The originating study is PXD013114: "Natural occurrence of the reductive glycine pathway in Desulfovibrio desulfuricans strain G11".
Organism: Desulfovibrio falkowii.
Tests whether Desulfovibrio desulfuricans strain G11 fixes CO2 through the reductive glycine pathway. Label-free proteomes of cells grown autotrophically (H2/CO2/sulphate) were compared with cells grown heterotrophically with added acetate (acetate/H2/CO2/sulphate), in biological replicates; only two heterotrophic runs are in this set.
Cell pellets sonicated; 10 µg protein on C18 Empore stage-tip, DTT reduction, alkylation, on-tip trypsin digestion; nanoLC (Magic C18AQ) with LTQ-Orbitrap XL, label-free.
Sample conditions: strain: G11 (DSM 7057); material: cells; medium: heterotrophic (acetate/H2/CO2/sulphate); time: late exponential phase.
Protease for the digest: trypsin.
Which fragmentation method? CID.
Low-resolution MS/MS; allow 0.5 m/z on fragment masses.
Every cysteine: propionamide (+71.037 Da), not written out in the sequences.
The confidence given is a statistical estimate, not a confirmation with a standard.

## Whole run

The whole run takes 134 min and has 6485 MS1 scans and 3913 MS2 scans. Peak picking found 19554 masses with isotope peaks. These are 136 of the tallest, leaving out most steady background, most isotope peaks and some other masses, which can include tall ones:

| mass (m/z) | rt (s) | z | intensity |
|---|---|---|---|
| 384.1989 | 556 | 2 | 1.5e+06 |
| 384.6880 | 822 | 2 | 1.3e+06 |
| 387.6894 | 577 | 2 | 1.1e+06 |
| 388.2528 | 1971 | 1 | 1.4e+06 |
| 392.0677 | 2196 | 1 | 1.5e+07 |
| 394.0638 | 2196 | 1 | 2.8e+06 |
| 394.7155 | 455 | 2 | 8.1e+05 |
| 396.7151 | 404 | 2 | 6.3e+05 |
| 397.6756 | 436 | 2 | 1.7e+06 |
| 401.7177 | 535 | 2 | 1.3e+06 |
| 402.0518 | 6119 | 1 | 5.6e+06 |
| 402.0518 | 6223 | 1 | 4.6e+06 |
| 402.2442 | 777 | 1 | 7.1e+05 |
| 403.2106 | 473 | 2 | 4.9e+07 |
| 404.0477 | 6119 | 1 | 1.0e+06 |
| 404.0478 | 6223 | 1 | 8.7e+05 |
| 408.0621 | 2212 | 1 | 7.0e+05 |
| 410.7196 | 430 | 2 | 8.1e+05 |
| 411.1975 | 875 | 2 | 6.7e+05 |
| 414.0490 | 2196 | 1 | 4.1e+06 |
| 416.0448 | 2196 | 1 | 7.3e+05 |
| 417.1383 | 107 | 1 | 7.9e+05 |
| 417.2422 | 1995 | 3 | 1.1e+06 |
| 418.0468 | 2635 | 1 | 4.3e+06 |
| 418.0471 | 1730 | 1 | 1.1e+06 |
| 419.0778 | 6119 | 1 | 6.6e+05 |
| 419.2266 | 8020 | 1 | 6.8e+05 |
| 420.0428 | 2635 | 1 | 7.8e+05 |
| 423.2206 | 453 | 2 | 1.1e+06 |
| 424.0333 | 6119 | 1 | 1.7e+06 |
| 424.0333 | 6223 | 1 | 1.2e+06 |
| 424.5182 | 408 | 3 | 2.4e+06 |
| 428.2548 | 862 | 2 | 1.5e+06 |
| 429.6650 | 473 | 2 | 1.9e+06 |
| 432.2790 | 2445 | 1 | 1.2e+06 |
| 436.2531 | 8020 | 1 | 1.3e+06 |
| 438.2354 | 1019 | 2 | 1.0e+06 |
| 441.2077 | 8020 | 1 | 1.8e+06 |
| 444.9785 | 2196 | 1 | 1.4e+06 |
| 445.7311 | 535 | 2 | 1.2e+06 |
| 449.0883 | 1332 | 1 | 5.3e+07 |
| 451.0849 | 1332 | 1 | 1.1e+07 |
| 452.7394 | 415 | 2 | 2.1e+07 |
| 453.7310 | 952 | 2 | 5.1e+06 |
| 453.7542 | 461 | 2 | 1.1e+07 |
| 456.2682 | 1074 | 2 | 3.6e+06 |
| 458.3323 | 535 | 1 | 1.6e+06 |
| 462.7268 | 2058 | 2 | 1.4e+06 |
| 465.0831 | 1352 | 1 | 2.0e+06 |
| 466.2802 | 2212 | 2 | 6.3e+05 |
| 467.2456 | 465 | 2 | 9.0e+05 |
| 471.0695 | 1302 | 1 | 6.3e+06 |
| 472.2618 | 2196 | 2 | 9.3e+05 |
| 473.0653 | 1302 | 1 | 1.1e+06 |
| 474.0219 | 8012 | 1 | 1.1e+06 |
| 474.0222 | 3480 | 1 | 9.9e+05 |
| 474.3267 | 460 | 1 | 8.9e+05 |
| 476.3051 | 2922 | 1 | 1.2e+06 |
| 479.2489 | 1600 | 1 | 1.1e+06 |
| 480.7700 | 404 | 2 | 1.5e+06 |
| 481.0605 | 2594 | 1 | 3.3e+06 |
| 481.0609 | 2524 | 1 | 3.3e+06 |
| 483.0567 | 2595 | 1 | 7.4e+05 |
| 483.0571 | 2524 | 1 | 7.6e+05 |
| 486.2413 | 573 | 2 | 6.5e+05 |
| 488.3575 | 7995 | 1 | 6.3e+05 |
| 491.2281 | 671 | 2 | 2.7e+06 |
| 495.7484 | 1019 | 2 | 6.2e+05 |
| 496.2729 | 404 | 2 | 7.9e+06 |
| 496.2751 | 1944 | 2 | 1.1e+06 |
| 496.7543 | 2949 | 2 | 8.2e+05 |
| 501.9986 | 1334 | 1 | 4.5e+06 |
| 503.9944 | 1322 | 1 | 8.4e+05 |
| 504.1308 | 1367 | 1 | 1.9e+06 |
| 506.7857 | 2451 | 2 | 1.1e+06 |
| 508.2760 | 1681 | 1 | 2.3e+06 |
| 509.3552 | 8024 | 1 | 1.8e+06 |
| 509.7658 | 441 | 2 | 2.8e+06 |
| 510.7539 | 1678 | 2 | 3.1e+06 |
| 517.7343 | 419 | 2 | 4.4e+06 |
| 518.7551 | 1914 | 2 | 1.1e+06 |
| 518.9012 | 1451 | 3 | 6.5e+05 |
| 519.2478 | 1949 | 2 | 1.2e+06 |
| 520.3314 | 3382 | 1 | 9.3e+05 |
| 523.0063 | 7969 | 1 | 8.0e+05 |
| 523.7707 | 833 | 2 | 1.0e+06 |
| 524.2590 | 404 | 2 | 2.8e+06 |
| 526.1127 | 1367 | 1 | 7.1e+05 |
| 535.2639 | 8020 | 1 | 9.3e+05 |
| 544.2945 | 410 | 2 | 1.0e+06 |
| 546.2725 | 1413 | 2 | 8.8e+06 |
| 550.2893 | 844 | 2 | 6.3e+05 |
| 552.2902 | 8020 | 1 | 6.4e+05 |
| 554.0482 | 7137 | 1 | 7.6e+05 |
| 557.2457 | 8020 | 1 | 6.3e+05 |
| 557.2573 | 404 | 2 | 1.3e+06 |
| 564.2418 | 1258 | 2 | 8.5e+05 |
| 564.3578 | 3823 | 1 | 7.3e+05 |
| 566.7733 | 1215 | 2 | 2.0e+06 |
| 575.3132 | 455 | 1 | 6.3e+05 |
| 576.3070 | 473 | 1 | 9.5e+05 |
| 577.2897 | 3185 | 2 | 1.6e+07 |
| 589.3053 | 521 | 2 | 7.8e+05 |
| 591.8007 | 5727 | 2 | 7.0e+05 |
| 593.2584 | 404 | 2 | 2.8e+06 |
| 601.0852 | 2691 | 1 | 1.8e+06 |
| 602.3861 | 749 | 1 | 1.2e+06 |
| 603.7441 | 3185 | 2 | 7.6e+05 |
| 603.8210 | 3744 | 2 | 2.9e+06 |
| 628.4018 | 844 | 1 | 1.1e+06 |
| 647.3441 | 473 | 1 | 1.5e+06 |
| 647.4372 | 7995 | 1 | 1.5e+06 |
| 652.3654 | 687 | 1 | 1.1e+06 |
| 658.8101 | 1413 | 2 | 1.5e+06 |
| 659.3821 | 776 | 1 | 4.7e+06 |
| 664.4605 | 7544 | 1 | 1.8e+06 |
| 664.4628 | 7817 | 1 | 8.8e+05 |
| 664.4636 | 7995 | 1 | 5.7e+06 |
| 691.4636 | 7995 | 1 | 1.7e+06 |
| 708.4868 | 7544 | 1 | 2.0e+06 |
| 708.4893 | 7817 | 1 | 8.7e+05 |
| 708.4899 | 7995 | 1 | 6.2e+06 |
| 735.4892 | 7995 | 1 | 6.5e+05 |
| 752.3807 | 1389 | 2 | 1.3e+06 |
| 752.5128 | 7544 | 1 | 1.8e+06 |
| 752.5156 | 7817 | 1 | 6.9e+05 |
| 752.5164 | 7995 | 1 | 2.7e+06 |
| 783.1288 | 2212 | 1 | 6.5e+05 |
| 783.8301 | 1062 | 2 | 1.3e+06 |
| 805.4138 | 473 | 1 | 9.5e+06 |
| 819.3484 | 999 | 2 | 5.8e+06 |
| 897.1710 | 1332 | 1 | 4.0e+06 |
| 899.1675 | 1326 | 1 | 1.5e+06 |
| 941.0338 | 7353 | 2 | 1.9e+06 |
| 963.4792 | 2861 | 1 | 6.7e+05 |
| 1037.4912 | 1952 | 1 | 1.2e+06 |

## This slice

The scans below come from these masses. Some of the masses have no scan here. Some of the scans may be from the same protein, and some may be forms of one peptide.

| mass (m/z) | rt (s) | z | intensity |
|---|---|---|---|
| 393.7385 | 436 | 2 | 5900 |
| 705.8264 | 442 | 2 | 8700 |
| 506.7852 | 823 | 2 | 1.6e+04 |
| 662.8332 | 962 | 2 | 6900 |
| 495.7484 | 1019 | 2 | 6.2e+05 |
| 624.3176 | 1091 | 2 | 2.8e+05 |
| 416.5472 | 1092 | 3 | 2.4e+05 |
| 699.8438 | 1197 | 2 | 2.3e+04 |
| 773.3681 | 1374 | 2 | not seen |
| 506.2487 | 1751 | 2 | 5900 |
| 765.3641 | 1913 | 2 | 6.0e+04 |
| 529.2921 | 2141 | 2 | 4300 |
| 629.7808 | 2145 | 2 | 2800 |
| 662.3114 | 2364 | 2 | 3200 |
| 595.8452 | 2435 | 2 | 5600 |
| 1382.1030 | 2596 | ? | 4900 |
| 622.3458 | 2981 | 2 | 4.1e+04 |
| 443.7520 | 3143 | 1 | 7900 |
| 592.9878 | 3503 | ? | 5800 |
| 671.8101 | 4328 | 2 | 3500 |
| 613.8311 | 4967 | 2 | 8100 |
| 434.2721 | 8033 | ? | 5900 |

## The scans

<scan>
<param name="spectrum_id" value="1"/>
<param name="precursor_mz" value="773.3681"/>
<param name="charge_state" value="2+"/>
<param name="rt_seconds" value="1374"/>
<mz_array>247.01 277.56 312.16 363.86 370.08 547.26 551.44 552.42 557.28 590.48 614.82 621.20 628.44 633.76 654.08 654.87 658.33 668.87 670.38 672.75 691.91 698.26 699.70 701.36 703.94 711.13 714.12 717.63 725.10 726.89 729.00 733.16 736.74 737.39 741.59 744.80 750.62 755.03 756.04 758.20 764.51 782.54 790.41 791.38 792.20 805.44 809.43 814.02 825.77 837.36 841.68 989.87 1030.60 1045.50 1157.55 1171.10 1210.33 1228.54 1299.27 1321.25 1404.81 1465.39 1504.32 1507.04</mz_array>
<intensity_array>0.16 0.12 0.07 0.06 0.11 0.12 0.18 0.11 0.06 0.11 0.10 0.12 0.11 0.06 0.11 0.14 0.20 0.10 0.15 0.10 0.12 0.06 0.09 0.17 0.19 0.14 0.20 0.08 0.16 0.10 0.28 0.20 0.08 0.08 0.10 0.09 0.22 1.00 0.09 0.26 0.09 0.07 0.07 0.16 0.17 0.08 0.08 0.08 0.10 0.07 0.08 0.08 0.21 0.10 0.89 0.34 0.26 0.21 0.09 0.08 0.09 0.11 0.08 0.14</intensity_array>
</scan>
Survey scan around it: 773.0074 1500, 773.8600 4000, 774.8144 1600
Peptide candidates: {"M(ox)VAAPAAGGAADAAEEK": 0.99}
Annotated peaks:
1157.55	y13
1228.54	y14
733.16	y7
247.01	b2
547.26	y5
614.82	y14++
764.51	precursor-H2O++
557.28	b6

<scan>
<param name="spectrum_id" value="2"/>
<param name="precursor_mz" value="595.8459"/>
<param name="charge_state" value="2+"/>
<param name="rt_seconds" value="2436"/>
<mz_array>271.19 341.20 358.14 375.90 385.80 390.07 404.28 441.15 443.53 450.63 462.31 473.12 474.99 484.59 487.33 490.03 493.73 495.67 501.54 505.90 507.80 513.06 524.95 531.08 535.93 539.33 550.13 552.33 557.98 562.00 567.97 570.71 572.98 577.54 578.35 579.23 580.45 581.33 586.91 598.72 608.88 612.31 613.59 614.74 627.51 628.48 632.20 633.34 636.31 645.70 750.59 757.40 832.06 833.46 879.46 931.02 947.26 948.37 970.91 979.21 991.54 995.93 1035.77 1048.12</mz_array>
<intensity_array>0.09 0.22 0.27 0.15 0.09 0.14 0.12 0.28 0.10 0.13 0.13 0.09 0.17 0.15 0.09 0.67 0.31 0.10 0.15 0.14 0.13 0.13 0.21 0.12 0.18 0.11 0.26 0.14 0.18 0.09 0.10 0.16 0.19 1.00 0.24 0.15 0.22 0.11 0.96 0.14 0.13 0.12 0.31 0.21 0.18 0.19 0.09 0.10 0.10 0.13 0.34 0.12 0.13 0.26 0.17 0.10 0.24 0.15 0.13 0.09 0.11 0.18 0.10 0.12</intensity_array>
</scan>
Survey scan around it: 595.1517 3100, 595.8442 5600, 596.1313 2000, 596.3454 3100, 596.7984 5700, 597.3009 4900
Peptide candidates: {"LVVEHALANPK": 0.99}
Annotated peaks:
586.91	precursor-H2O++
490.03	y9++
750.59	y7
613.59	y6
441.15	b4
358.14	y3
833.46	b8
341.20	y3-NH3
879.46	y8
375.90	y7++
539.33	y10++

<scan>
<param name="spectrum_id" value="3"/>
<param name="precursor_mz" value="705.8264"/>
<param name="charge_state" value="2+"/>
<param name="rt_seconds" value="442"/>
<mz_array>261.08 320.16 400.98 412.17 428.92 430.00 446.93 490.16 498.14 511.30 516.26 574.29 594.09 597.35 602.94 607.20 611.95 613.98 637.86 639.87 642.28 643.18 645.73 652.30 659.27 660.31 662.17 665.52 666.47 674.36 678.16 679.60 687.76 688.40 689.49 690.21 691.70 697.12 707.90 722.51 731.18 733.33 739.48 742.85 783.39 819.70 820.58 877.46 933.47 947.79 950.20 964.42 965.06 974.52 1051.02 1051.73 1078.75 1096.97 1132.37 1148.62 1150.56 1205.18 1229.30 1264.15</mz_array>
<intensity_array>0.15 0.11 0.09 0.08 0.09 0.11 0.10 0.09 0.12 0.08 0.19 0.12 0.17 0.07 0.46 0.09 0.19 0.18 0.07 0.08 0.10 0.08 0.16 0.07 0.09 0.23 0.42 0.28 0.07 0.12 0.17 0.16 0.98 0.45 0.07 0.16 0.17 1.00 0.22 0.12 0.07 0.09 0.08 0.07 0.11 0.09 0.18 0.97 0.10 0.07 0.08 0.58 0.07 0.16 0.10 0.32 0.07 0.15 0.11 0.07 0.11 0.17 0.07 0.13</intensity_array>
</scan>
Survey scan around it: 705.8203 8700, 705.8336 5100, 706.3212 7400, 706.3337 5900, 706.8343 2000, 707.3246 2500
Peptide candidates: {"STGNSSGSASNSLNK": 0.99}
Annotated peaks:
697.12	precursor-H2O++
877.46	y9
964.42	y10
602.94	y13-H2O++
662.17	y6
1051.73	y11
660.31	b8-H2O
611.95	y13++
516.26	b6-H2O
820.58	y8
678.16	b8
261.08	y2
574.29	b7-NH3 or y12-H2O++
430.00	b5-NH3
1150.56	b13
1132.37	b13-H2O
446.93	b5
733.33	y7
950.20	b11
731.18	b9-H2O
1148.62	y12-NH3

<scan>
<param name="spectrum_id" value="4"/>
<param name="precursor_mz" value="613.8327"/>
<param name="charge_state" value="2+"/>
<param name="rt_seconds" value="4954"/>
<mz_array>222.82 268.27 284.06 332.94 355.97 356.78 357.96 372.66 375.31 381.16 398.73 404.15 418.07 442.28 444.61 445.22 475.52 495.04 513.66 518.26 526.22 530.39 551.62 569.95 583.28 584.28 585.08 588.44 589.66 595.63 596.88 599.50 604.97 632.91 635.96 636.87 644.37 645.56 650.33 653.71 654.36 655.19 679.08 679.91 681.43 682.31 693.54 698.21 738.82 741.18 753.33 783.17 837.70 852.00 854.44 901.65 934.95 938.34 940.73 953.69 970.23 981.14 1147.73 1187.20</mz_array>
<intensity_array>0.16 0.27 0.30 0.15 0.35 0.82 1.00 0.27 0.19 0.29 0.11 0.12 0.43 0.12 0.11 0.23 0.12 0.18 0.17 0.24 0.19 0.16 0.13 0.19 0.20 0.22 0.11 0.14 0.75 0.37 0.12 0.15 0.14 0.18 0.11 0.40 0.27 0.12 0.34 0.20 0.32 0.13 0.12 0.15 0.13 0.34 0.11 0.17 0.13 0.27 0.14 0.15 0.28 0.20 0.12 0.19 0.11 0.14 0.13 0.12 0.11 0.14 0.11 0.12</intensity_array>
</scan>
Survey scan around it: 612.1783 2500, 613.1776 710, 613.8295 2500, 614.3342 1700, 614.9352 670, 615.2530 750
Peptide candidates: {"(pyro)-QLTEAGAVVEVK": 0.95}
Annotated peaks:
654.36	b7
644.37	y6
583.28	b6
526.22	b5
375.31	y3
604.97	precursor-H2O++
753.33	b8
655.19	b7 13C
645.56	y6 13C

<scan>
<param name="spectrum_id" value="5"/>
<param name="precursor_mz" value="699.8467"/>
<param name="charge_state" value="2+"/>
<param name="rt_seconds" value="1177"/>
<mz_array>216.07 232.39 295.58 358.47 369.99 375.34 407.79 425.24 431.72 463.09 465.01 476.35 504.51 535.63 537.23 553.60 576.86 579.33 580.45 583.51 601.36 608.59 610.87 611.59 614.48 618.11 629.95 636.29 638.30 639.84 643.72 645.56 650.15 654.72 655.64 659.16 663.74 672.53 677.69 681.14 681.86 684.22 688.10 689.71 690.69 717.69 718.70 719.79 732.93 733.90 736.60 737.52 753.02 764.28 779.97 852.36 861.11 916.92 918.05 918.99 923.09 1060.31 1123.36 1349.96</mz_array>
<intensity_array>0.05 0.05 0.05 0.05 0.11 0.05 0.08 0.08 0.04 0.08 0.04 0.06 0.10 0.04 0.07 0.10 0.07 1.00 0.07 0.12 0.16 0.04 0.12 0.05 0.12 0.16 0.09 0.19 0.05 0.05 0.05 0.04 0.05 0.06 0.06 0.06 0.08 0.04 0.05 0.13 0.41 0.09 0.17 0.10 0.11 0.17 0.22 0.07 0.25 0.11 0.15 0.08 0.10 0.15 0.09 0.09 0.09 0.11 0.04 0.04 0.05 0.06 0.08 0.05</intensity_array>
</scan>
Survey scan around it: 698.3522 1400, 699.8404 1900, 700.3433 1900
Peptide candidates: {"VAAPAAGGAADAAEEK": 0.99}
Annotated peaks:
579.33	y13++
690.69	precursor-H2O++
852.36	b11
463.09	b6-H2O
1123.36	b14
476.35	y4
1060.31	y12
638.30	a9

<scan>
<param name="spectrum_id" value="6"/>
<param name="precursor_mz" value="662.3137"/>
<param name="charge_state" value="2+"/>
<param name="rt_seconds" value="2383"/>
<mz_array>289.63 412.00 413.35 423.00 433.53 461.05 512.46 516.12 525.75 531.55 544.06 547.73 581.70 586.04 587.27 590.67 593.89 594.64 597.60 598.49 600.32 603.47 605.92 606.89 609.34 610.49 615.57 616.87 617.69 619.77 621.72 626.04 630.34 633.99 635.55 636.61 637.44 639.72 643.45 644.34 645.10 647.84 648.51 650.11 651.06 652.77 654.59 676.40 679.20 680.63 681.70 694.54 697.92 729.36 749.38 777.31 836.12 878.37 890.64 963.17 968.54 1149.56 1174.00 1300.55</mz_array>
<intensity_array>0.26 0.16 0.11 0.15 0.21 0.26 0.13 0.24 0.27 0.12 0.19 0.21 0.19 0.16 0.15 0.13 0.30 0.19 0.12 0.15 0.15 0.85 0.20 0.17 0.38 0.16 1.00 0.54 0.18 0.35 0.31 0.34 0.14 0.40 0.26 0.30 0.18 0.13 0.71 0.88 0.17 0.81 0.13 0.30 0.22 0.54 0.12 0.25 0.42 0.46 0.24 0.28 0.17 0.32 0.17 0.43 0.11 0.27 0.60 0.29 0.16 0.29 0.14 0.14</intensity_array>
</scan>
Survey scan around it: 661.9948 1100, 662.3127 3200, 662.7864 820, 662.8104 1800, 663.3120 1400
Peptide candidates: {"SMAGSLTTEEAAR": 0.90}
Annotated peaks:
890.64	y8
777.31	y7
1149.56	b12
878.37	b9
676.40	y6
749.38	b8
630.34	b7-H2O

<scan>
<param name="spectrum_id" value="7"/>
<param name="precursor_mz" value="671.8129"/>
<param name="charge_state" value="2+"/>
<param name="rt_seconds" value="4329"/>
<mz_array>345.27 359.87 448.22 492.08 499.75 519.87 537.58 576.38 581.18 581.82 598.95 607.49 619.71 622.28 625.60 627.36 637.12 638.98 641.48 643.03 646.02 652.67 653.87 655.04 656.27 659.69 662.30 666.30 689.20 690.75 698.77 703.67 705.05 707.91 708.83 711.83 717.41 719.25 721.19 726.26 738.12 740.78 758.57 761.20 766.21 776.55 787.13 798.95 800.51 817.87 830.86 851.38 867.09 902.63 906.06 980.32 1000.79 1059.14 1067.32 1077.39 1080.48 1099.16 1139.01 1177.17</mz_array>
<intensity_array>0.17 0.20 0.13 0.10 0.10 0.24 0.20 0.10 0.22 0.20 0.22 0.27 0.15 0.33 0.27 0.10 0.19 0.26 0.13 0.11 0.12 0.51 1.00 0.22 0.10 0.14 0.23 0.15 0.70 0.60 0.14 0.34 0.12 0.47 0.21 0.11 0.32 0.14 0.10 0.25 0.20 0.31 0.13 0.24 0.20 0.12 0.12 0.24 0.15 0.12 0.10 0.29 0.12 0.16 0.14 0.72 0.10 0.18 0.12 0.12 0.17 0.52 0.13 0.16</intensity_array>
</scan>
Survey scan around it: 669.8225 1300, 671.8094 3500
Peptide candidates: {"AGFSEDDYLTPK": 0.98}
Annotated peaks:
980.32	y8
1099.16	b10
851.38	y7
345.27	y3
719.25	y6-NH3
1067.32	y9
492.08	b5

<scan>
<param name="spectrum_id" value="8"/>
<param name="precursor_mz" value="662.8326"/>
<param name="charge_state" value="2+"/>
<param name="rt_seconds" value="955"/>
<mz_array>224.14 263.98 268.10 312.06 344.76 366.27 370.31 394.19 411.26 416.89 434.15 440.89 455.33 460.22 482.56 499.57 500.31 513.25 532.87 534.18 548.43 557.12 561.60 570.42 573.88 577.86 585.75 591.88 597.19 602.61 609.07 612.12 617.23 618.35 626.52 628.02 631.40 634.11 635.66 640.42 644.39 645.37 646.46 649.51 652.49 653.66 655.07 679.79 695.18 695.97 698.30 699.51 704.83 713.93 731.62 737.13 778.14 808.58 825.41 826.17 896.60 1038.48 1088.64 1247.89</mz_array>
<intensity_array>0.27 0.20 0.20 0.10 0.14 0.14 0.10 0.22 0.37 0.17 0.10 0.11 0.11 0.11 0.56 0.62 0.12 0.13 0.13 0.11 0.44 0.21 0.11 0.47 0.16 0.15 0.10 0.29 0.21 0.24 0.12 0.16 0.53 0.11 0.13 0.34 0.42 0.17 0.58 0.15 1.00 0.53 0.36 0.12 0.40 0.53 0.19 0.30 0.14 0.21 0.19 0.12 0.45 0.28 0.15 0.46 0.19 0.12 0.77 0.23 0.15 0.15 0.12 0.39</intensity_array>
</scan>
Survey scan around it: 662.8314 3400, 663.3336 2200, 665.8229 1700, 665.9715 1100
Peptide candidates: {"ADGGQAPSAAPQVR": 0.90}
Annotated peaks:
825.41	y8
499.57	y4
653.66	precursor-H2O++
570.42	y5
411.26	b5-H2O
597.19	b7
896.60	y9
500.31	b6

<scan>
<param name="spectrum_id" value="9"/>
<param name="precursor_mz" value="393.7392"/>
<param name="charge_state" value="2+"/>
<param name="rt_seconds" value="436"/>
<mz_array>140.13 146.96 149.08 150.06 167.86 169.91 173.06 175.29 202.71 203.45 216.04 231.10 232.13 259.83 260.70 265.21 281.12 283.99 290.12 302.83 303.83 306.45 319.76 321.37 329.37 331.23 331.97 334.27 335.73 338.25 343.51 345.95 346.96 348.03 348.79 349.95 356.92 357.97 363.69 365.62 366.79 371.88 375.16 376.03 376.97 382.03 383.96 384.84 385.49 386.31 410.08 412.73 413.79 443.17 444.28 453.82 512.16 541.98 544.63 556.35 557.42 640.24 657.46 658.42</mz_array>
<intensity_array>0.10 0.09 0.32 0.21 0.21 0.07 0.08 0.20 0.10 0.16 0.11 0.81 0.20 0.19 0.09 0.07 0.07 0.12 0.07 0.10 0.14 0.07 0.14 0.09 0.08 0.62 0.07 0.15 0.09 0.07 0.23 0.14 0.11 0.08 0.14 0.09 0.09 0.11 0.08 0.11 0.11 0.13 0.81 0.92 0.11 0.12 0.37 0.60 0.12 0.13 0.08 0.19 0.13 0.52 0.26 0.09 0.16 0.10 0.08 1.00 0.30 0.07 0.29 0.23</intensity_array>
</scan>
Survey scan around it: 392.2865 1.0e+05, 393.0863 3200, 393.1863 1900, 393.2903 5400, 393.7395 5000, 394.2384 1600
Peptide candidates: {"TELPAKK": 0.85}
Annotated peaks:
556.35	y5
231.10	b2
384.84	precursor-H2O++
443.17	y4
557.42	y5 13C
512.16	b5
146.96	y1
640.24	b6

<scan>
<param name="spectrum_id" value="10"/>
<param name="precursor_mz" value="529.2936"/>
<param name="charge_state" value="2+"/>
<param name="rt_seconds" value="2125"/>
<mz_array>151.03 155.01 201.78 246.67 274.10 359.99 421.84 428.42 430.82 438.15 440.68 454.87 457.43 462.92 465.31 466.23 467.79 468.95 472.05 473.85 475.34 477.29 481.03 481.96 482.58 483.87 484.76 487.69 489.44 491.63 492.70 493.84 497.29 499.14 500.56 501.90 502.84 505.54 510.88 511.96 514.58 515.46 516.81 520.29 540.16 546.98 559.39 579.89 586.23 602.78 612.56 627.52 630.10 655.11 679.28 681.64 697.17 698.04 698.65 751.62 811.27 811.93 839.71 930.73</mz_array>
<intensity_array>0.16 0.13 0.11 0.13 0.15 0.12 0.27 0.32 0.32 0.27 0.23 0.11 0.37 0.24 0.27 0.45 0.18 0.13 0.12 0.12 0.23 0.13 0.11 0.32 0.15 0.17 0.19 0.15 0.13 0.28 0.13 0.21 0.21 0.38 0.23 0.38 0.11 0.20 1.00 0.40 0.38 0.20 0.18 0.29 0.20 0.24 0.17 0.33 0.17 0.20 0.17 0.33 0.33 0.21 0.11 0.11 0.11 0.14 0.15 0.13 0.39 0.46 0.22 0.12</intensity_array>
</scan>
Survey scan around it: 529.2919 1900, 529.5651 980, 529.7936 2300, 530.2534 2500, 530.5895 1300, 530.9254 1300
Peptide candidates: {"VM(ox)LAQAPGVR": 0.99}
Annotated peaks:
811.27	y8
499.14	y5
630.10	b6
627.52	y6
428.42	y4
520.29	precursor-H2O++
274.10	y2
359.99	b3

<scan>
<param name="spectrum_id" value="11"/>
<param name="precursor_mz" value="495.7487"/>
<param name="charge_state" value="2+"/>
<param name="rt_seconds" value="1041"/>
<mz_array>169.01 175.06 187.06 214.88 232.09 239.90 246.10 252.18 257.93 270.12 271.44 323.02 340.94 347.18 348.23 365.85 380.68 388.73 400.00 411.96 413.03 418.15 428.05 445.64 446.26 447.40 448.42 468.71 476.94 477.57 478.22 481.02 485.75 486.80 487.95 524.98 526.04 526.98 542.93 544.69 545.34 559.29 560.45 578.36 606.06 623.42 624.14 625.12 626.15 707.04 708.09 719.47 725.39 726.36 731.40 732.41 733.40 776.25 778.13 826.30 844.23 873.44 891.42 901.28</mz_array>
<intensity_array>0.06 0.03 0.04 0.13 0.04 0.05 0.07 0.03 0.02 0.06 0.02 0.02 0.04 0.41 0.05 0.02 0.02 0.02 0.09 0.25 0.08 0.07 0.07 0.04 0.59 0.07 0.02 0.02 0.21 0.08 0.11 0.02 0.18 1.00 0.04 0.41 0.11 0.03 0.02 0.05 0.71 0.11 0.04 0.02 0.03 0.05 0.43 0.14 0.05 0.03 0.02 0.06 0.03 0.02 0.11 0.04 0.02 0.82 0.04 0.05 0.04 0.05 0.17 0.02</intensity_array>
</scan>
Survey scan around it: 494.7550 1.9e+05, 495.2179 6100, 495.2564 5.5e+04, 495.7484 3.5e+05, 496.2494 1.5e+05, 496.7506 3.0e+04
Peptide candidates: {"VDGCPSTLK": 0.99}
Annotated peaks:
486.80	precursor-H2O++
776.25	y7
545.34	y5
446.26	b4 or y8++
891.42	y8
214.88	b2
731.40	b7
418.15	a4
428.05	b4-H2O
719.47	y6
873.44	y8-H2O
826.30	b8-H2O
187.06	a2
732.41	b7 13C

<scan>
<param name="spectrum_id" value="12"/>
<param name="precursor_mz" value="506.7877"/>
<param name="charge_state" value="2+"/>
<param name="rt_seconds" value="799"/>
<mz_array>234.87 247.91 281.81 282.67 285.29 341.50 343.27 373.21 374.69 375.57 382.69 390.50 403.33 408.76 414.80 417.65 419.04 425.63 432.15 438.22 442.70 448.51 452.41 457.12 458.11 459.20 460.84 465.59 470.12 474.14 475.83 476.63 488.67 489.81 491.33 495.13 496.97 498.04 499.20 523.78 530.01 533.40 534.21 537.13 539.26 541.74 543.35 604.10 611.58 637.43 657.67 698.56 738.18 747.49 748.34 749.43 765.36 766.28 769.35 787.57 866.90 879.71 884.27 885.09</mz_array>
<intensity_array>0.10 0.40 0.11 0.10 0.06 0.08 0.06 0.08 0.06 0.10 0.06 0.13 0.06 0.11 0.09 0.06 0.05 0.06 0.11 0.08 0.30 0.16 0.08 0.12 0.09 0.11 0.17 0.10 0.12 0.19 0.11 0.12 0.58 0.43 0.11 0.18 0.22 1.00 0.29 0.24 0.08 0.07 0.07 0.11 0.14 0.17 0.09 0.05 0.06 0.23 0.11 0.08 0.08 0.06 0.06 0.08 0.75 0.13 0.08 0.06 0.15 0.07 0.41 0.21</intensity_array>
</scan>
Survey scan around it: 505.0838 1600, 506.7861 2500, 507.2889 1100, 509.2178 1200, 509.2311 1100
Peptide candidates: {"KPEALPETK": 0.90}
Annotated peaks:
498.04	precursor-H2O++
765.36	b7
884.27	y8
247.91	y2
442.70	y8++
885.09	y8 13C
474.14	y4
539.26	b5
766.28	b7 13C
457.12	y4-NH3
769.35	y7-H2O
748.34	b7-NH3
747.49	b7-H2O

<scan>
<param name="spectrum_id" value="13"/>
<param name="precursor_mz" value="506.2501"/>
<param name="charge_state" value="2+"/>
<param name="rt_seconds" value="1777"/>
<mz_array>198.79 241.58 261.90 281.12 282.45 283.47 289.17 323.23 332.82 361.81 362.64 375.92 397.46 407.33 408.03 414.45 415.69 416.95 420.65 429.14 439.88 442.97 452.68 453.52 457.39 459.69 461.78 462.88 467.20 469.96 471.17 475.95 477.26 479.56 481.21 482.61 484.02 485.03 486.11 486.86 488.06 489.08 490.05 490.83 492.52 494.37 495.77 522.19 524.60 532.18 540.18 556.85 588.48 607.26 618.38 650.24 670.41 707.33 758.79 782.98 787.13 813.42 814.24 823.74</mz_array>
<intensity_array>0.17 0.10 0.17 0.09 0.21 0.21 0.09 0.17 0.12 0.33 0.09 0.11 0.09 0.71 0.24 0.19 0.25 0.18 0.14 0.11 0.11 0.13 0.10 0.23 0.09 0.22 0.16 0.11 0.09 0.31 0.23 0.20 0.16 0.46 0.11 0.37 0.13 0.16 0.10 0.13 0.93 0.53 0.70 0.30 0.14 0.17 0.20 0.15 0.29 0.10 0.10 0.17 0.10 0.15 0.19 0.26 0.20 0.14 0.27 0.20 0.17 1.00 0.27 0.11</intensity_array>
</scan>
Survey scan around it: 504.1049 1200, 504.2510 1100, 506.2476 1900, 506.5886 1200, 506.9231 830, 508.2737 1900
Peptide candidates: {"VVYQDMTR": 0.90}
Annotated peaks:
813.42	y6
407.33	y3 or y6++
490.05	b4
814.24	y6 13C
650.24	y5
522.19	y4

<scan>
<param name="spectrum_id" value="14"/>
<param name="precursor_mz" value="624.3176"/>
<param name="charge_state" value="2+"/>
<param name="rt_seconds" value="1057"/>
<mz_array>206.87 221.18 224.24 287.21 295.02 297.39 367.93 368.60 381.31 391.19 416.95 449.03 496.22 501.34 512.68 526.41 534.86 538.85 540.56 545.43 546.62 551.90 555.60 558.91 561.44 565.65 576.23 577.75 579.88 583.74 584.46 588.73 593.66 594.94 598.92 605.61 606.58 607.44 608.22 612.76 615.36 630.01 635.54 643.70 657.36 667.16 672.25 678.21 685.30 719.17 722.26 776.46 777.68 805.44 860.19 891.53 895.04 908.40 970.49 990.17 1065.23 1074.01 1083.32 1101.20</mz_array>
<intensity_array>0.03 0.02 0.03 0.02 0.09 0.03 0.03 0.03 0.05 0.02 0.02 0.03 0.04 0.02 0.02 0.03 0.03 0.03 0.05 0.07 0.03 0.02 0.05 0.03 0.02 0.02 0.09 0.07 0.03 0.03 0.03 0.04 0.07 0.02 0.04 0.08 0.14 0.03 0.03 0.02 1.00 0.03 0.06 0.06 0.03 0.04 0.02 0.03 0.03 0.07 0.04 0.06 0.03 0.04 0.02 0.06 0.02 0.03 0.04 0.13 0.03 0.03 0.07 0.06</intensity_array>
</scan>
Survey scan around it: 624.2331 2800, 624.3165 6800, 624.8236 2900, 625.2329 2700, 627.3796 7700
Peptide candidates: {"EKVDGCPSTLK": 0.99}
Annotated peaks:
615.36	precursor-H2O++
990.17	y9
776.46	y7
970.49	b9-H2O
685.30	b6-H2O

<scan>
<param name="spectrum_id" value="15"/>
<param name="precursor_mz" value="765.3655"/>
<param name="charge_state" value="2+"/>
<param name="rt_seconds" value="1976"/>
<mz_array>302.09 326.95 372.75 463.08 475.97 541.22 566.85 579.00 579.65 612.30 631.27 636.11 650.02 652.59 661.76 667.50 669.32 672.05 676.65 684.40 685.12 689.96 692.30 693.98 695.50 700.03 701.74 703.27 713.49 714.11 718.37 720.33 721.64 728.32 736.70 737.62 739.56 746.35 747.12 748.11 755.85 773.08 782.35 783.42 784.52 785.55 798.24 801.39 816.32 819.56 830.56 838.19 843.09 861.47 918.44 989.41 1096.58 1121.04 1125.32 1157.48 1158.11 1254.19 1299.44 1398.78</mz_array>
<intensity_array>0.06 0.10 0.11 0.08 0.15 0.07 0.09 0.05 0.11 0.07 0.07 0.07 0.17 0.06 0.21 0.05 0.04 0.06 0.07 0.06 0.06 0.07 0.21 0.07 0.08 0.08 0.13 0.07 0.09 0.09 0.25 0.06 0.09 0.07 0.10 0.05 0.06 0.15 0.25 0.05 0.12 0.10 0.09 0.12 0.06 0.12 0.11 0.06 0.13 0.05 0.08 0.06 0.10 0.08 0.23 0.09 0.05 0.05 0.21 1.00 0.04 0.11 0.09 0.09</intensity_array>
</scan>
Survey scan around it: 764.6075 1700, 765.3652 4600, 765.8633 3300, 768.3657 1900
Relative to scan 5, this peptide measures about 131.04 Da heavier. Shared peaks include that scan's y4 and y13++. Shifted by that mass: scan 5's b14 to 1254.19 (b15 here).
Peptide candidates: {"MVAAPAAGGAADAAEEK": 0.99}
Annotated peaks:
1157.48	y13
918.44	y10
1125.32	b14
650.02	y15++
475.97	y4
1254.19	b15
372.75	b4
843.09	y9-H2O
1299.44	y15
989.41	y11
541.22	b6
612.30	b7
302.09	b3
579.00	y13++
669.32	b8

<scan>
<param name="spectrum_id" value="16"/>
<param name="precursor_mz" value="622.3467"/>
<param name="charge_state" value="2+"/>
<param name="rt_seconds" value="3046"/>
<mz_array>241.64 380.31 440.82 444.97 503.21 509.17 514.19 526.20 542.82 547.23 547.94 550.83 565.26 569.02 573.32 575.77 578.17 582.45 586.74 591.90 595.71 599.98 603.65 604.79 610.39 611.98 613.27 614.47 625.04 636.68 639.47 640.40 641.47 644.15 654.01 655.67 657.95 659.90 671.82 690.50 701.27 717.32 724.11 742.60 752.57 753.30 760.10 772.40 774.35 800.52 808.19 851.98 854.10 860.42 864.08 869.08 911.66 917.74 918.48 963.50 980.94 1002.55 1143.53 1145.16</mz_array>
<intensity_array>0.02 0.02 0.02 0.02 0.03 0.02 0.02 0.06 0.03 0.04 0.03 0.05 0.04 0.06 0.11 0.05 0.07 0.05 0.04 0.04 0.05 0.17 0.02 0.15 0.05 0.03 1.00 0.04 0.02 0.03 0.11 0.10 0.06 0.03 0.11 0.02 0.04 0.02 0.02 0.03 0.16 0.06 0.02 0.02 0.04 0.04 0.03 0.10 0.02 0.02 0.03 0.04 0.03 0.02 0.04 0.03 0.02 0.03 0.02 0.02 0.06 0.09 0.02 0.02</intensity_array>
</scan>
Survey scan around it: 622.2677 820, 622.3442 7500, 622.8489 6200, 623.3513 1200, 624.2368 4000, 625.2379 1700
Peptide candidates: {"QLTEAGAVVEVK": 0.98}
Annotated peaks:
613.27	precursor-H2O++
701.27	y7
573.32	y5
772.40	y8
1002.55	y10
526.20	b5-NH3
753.30	b8-NH3

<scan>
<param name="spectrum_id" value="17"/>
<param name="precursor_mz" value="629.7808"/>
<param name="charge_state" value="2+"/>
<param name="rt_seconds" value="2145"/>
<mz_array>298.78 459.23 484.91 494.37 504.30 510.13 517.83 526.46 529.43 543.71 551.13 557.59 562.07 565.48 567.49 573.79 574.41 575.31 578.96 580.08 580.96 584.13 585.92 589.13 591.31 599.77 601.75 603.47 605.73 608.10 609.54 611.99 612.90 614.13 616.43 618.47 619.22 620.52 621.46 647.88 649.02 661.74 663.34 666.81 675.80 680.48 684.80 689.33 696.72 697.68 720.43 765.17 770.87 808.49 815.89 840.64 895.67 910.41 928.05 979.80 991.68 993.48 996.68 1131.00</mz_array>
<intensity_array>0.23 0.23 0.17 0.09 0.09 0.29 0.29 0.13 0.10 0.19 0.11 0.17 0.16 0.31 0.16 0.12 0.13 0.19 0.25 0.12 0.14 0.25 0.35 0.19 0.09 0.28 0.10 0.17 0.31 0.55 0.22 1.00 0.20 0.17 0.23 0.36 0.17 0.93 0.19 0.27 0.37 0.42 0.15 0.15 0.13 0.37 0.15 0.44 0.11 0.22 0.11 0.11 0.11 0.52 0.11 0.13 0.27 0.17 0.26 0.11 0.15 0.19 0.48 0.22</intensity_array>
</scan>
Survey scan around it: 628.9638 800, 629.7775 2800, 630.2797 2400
Peptide candidates: {"MMTSQADYVGR": 0.99}
Annotated peaks:
620.52	precursor-H2O++
808.49	y7
996.68	y9
680.48	y6
895.67	y8
609.54	y5
910.41	b8-H2O
494.37	y4

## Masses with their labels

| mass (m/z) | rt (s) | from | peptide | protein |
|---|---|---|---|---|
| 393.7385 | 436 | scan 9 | TELPAKK | gcvT |
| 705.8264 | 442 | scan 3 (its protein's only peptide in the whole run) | STGNSSGSASNSLNK | Flagellar hook-associated protein 2 (A0ABQ0E6G3) (rests on one peptide) |
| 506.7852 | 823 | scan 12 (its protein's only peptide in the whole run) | KPEALPETK | SHSP domain-containing protein (A0ABQ0EC04) (rests on one peptide) |
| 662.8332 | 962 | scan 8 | ADGGQAPSAAPQVR | infB |
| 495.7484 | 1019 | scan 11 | VDGCPSTLK | rplL |
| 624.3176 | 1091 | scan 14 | EKVDGCPSTLK | rplL |
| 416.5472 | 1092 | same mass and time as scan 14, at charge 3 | EKVDGCPSTLK | rplL |
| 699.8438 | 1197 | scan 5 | VAAPAAGGAADAAEEK | rplL |
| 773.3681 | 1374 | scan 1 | M(ox)VAAPAAGGAADAAEEK | rplL |
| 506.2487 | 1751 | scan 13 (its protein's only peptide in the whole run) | VVYQDMTR | gpmI (rests on one peptide) |
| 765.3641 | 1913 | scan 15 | MVAAPAAGGAADAAEEK | rplL |
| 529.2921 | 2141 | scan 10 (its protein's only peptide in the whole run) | VM(ox)LAQAPGVR | asd (rests on one peptide) |
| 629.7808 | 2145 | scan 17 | MMTSQADYVGR | gcvT |
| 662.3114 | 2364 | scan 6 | SMAGSLTTEEAAR | infB |
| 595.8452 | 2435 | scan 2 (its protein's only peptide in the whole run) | LVVEHALANPK | Thioredoxin reductase (A0ABQ0EBW0) (rests on one peptide) |
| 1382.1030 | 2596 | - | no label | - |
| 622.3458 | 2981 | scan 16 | QLTEAGAVVEVK | rplL |
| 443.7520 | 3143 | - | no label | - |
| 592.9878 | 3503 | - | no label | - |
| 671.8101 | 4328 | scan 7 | AGFSEDDYLTPK | infB |
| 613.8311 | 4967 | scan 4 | (pyro)-QLTEAGAVVEVK | rplL |
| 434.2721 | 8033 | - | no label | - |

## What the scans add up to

- Scans 1, 4, 5, 11, 14, 15 and 16: 5 peptides of Large ribosomal subunit protein bL12 (rplL, A0ABQ0E6H2). These scans cover residues 43-59, 93-103 and 117-128 of its 128 residues.
- Scans 6, 7 and 8: 3 peptides of Translation initiation factor IF-2 (infB, A0ABQ0EC48). These scans cover residues 36-48, 267-280 and 475-486 of its 997 residues.
- Scans 9 and 17: 2 peptides of aminomethyltransferase (gcvT, A0ABQ0E9A7). These scans cover residues 255-265 and 338-344 of its 360 residues.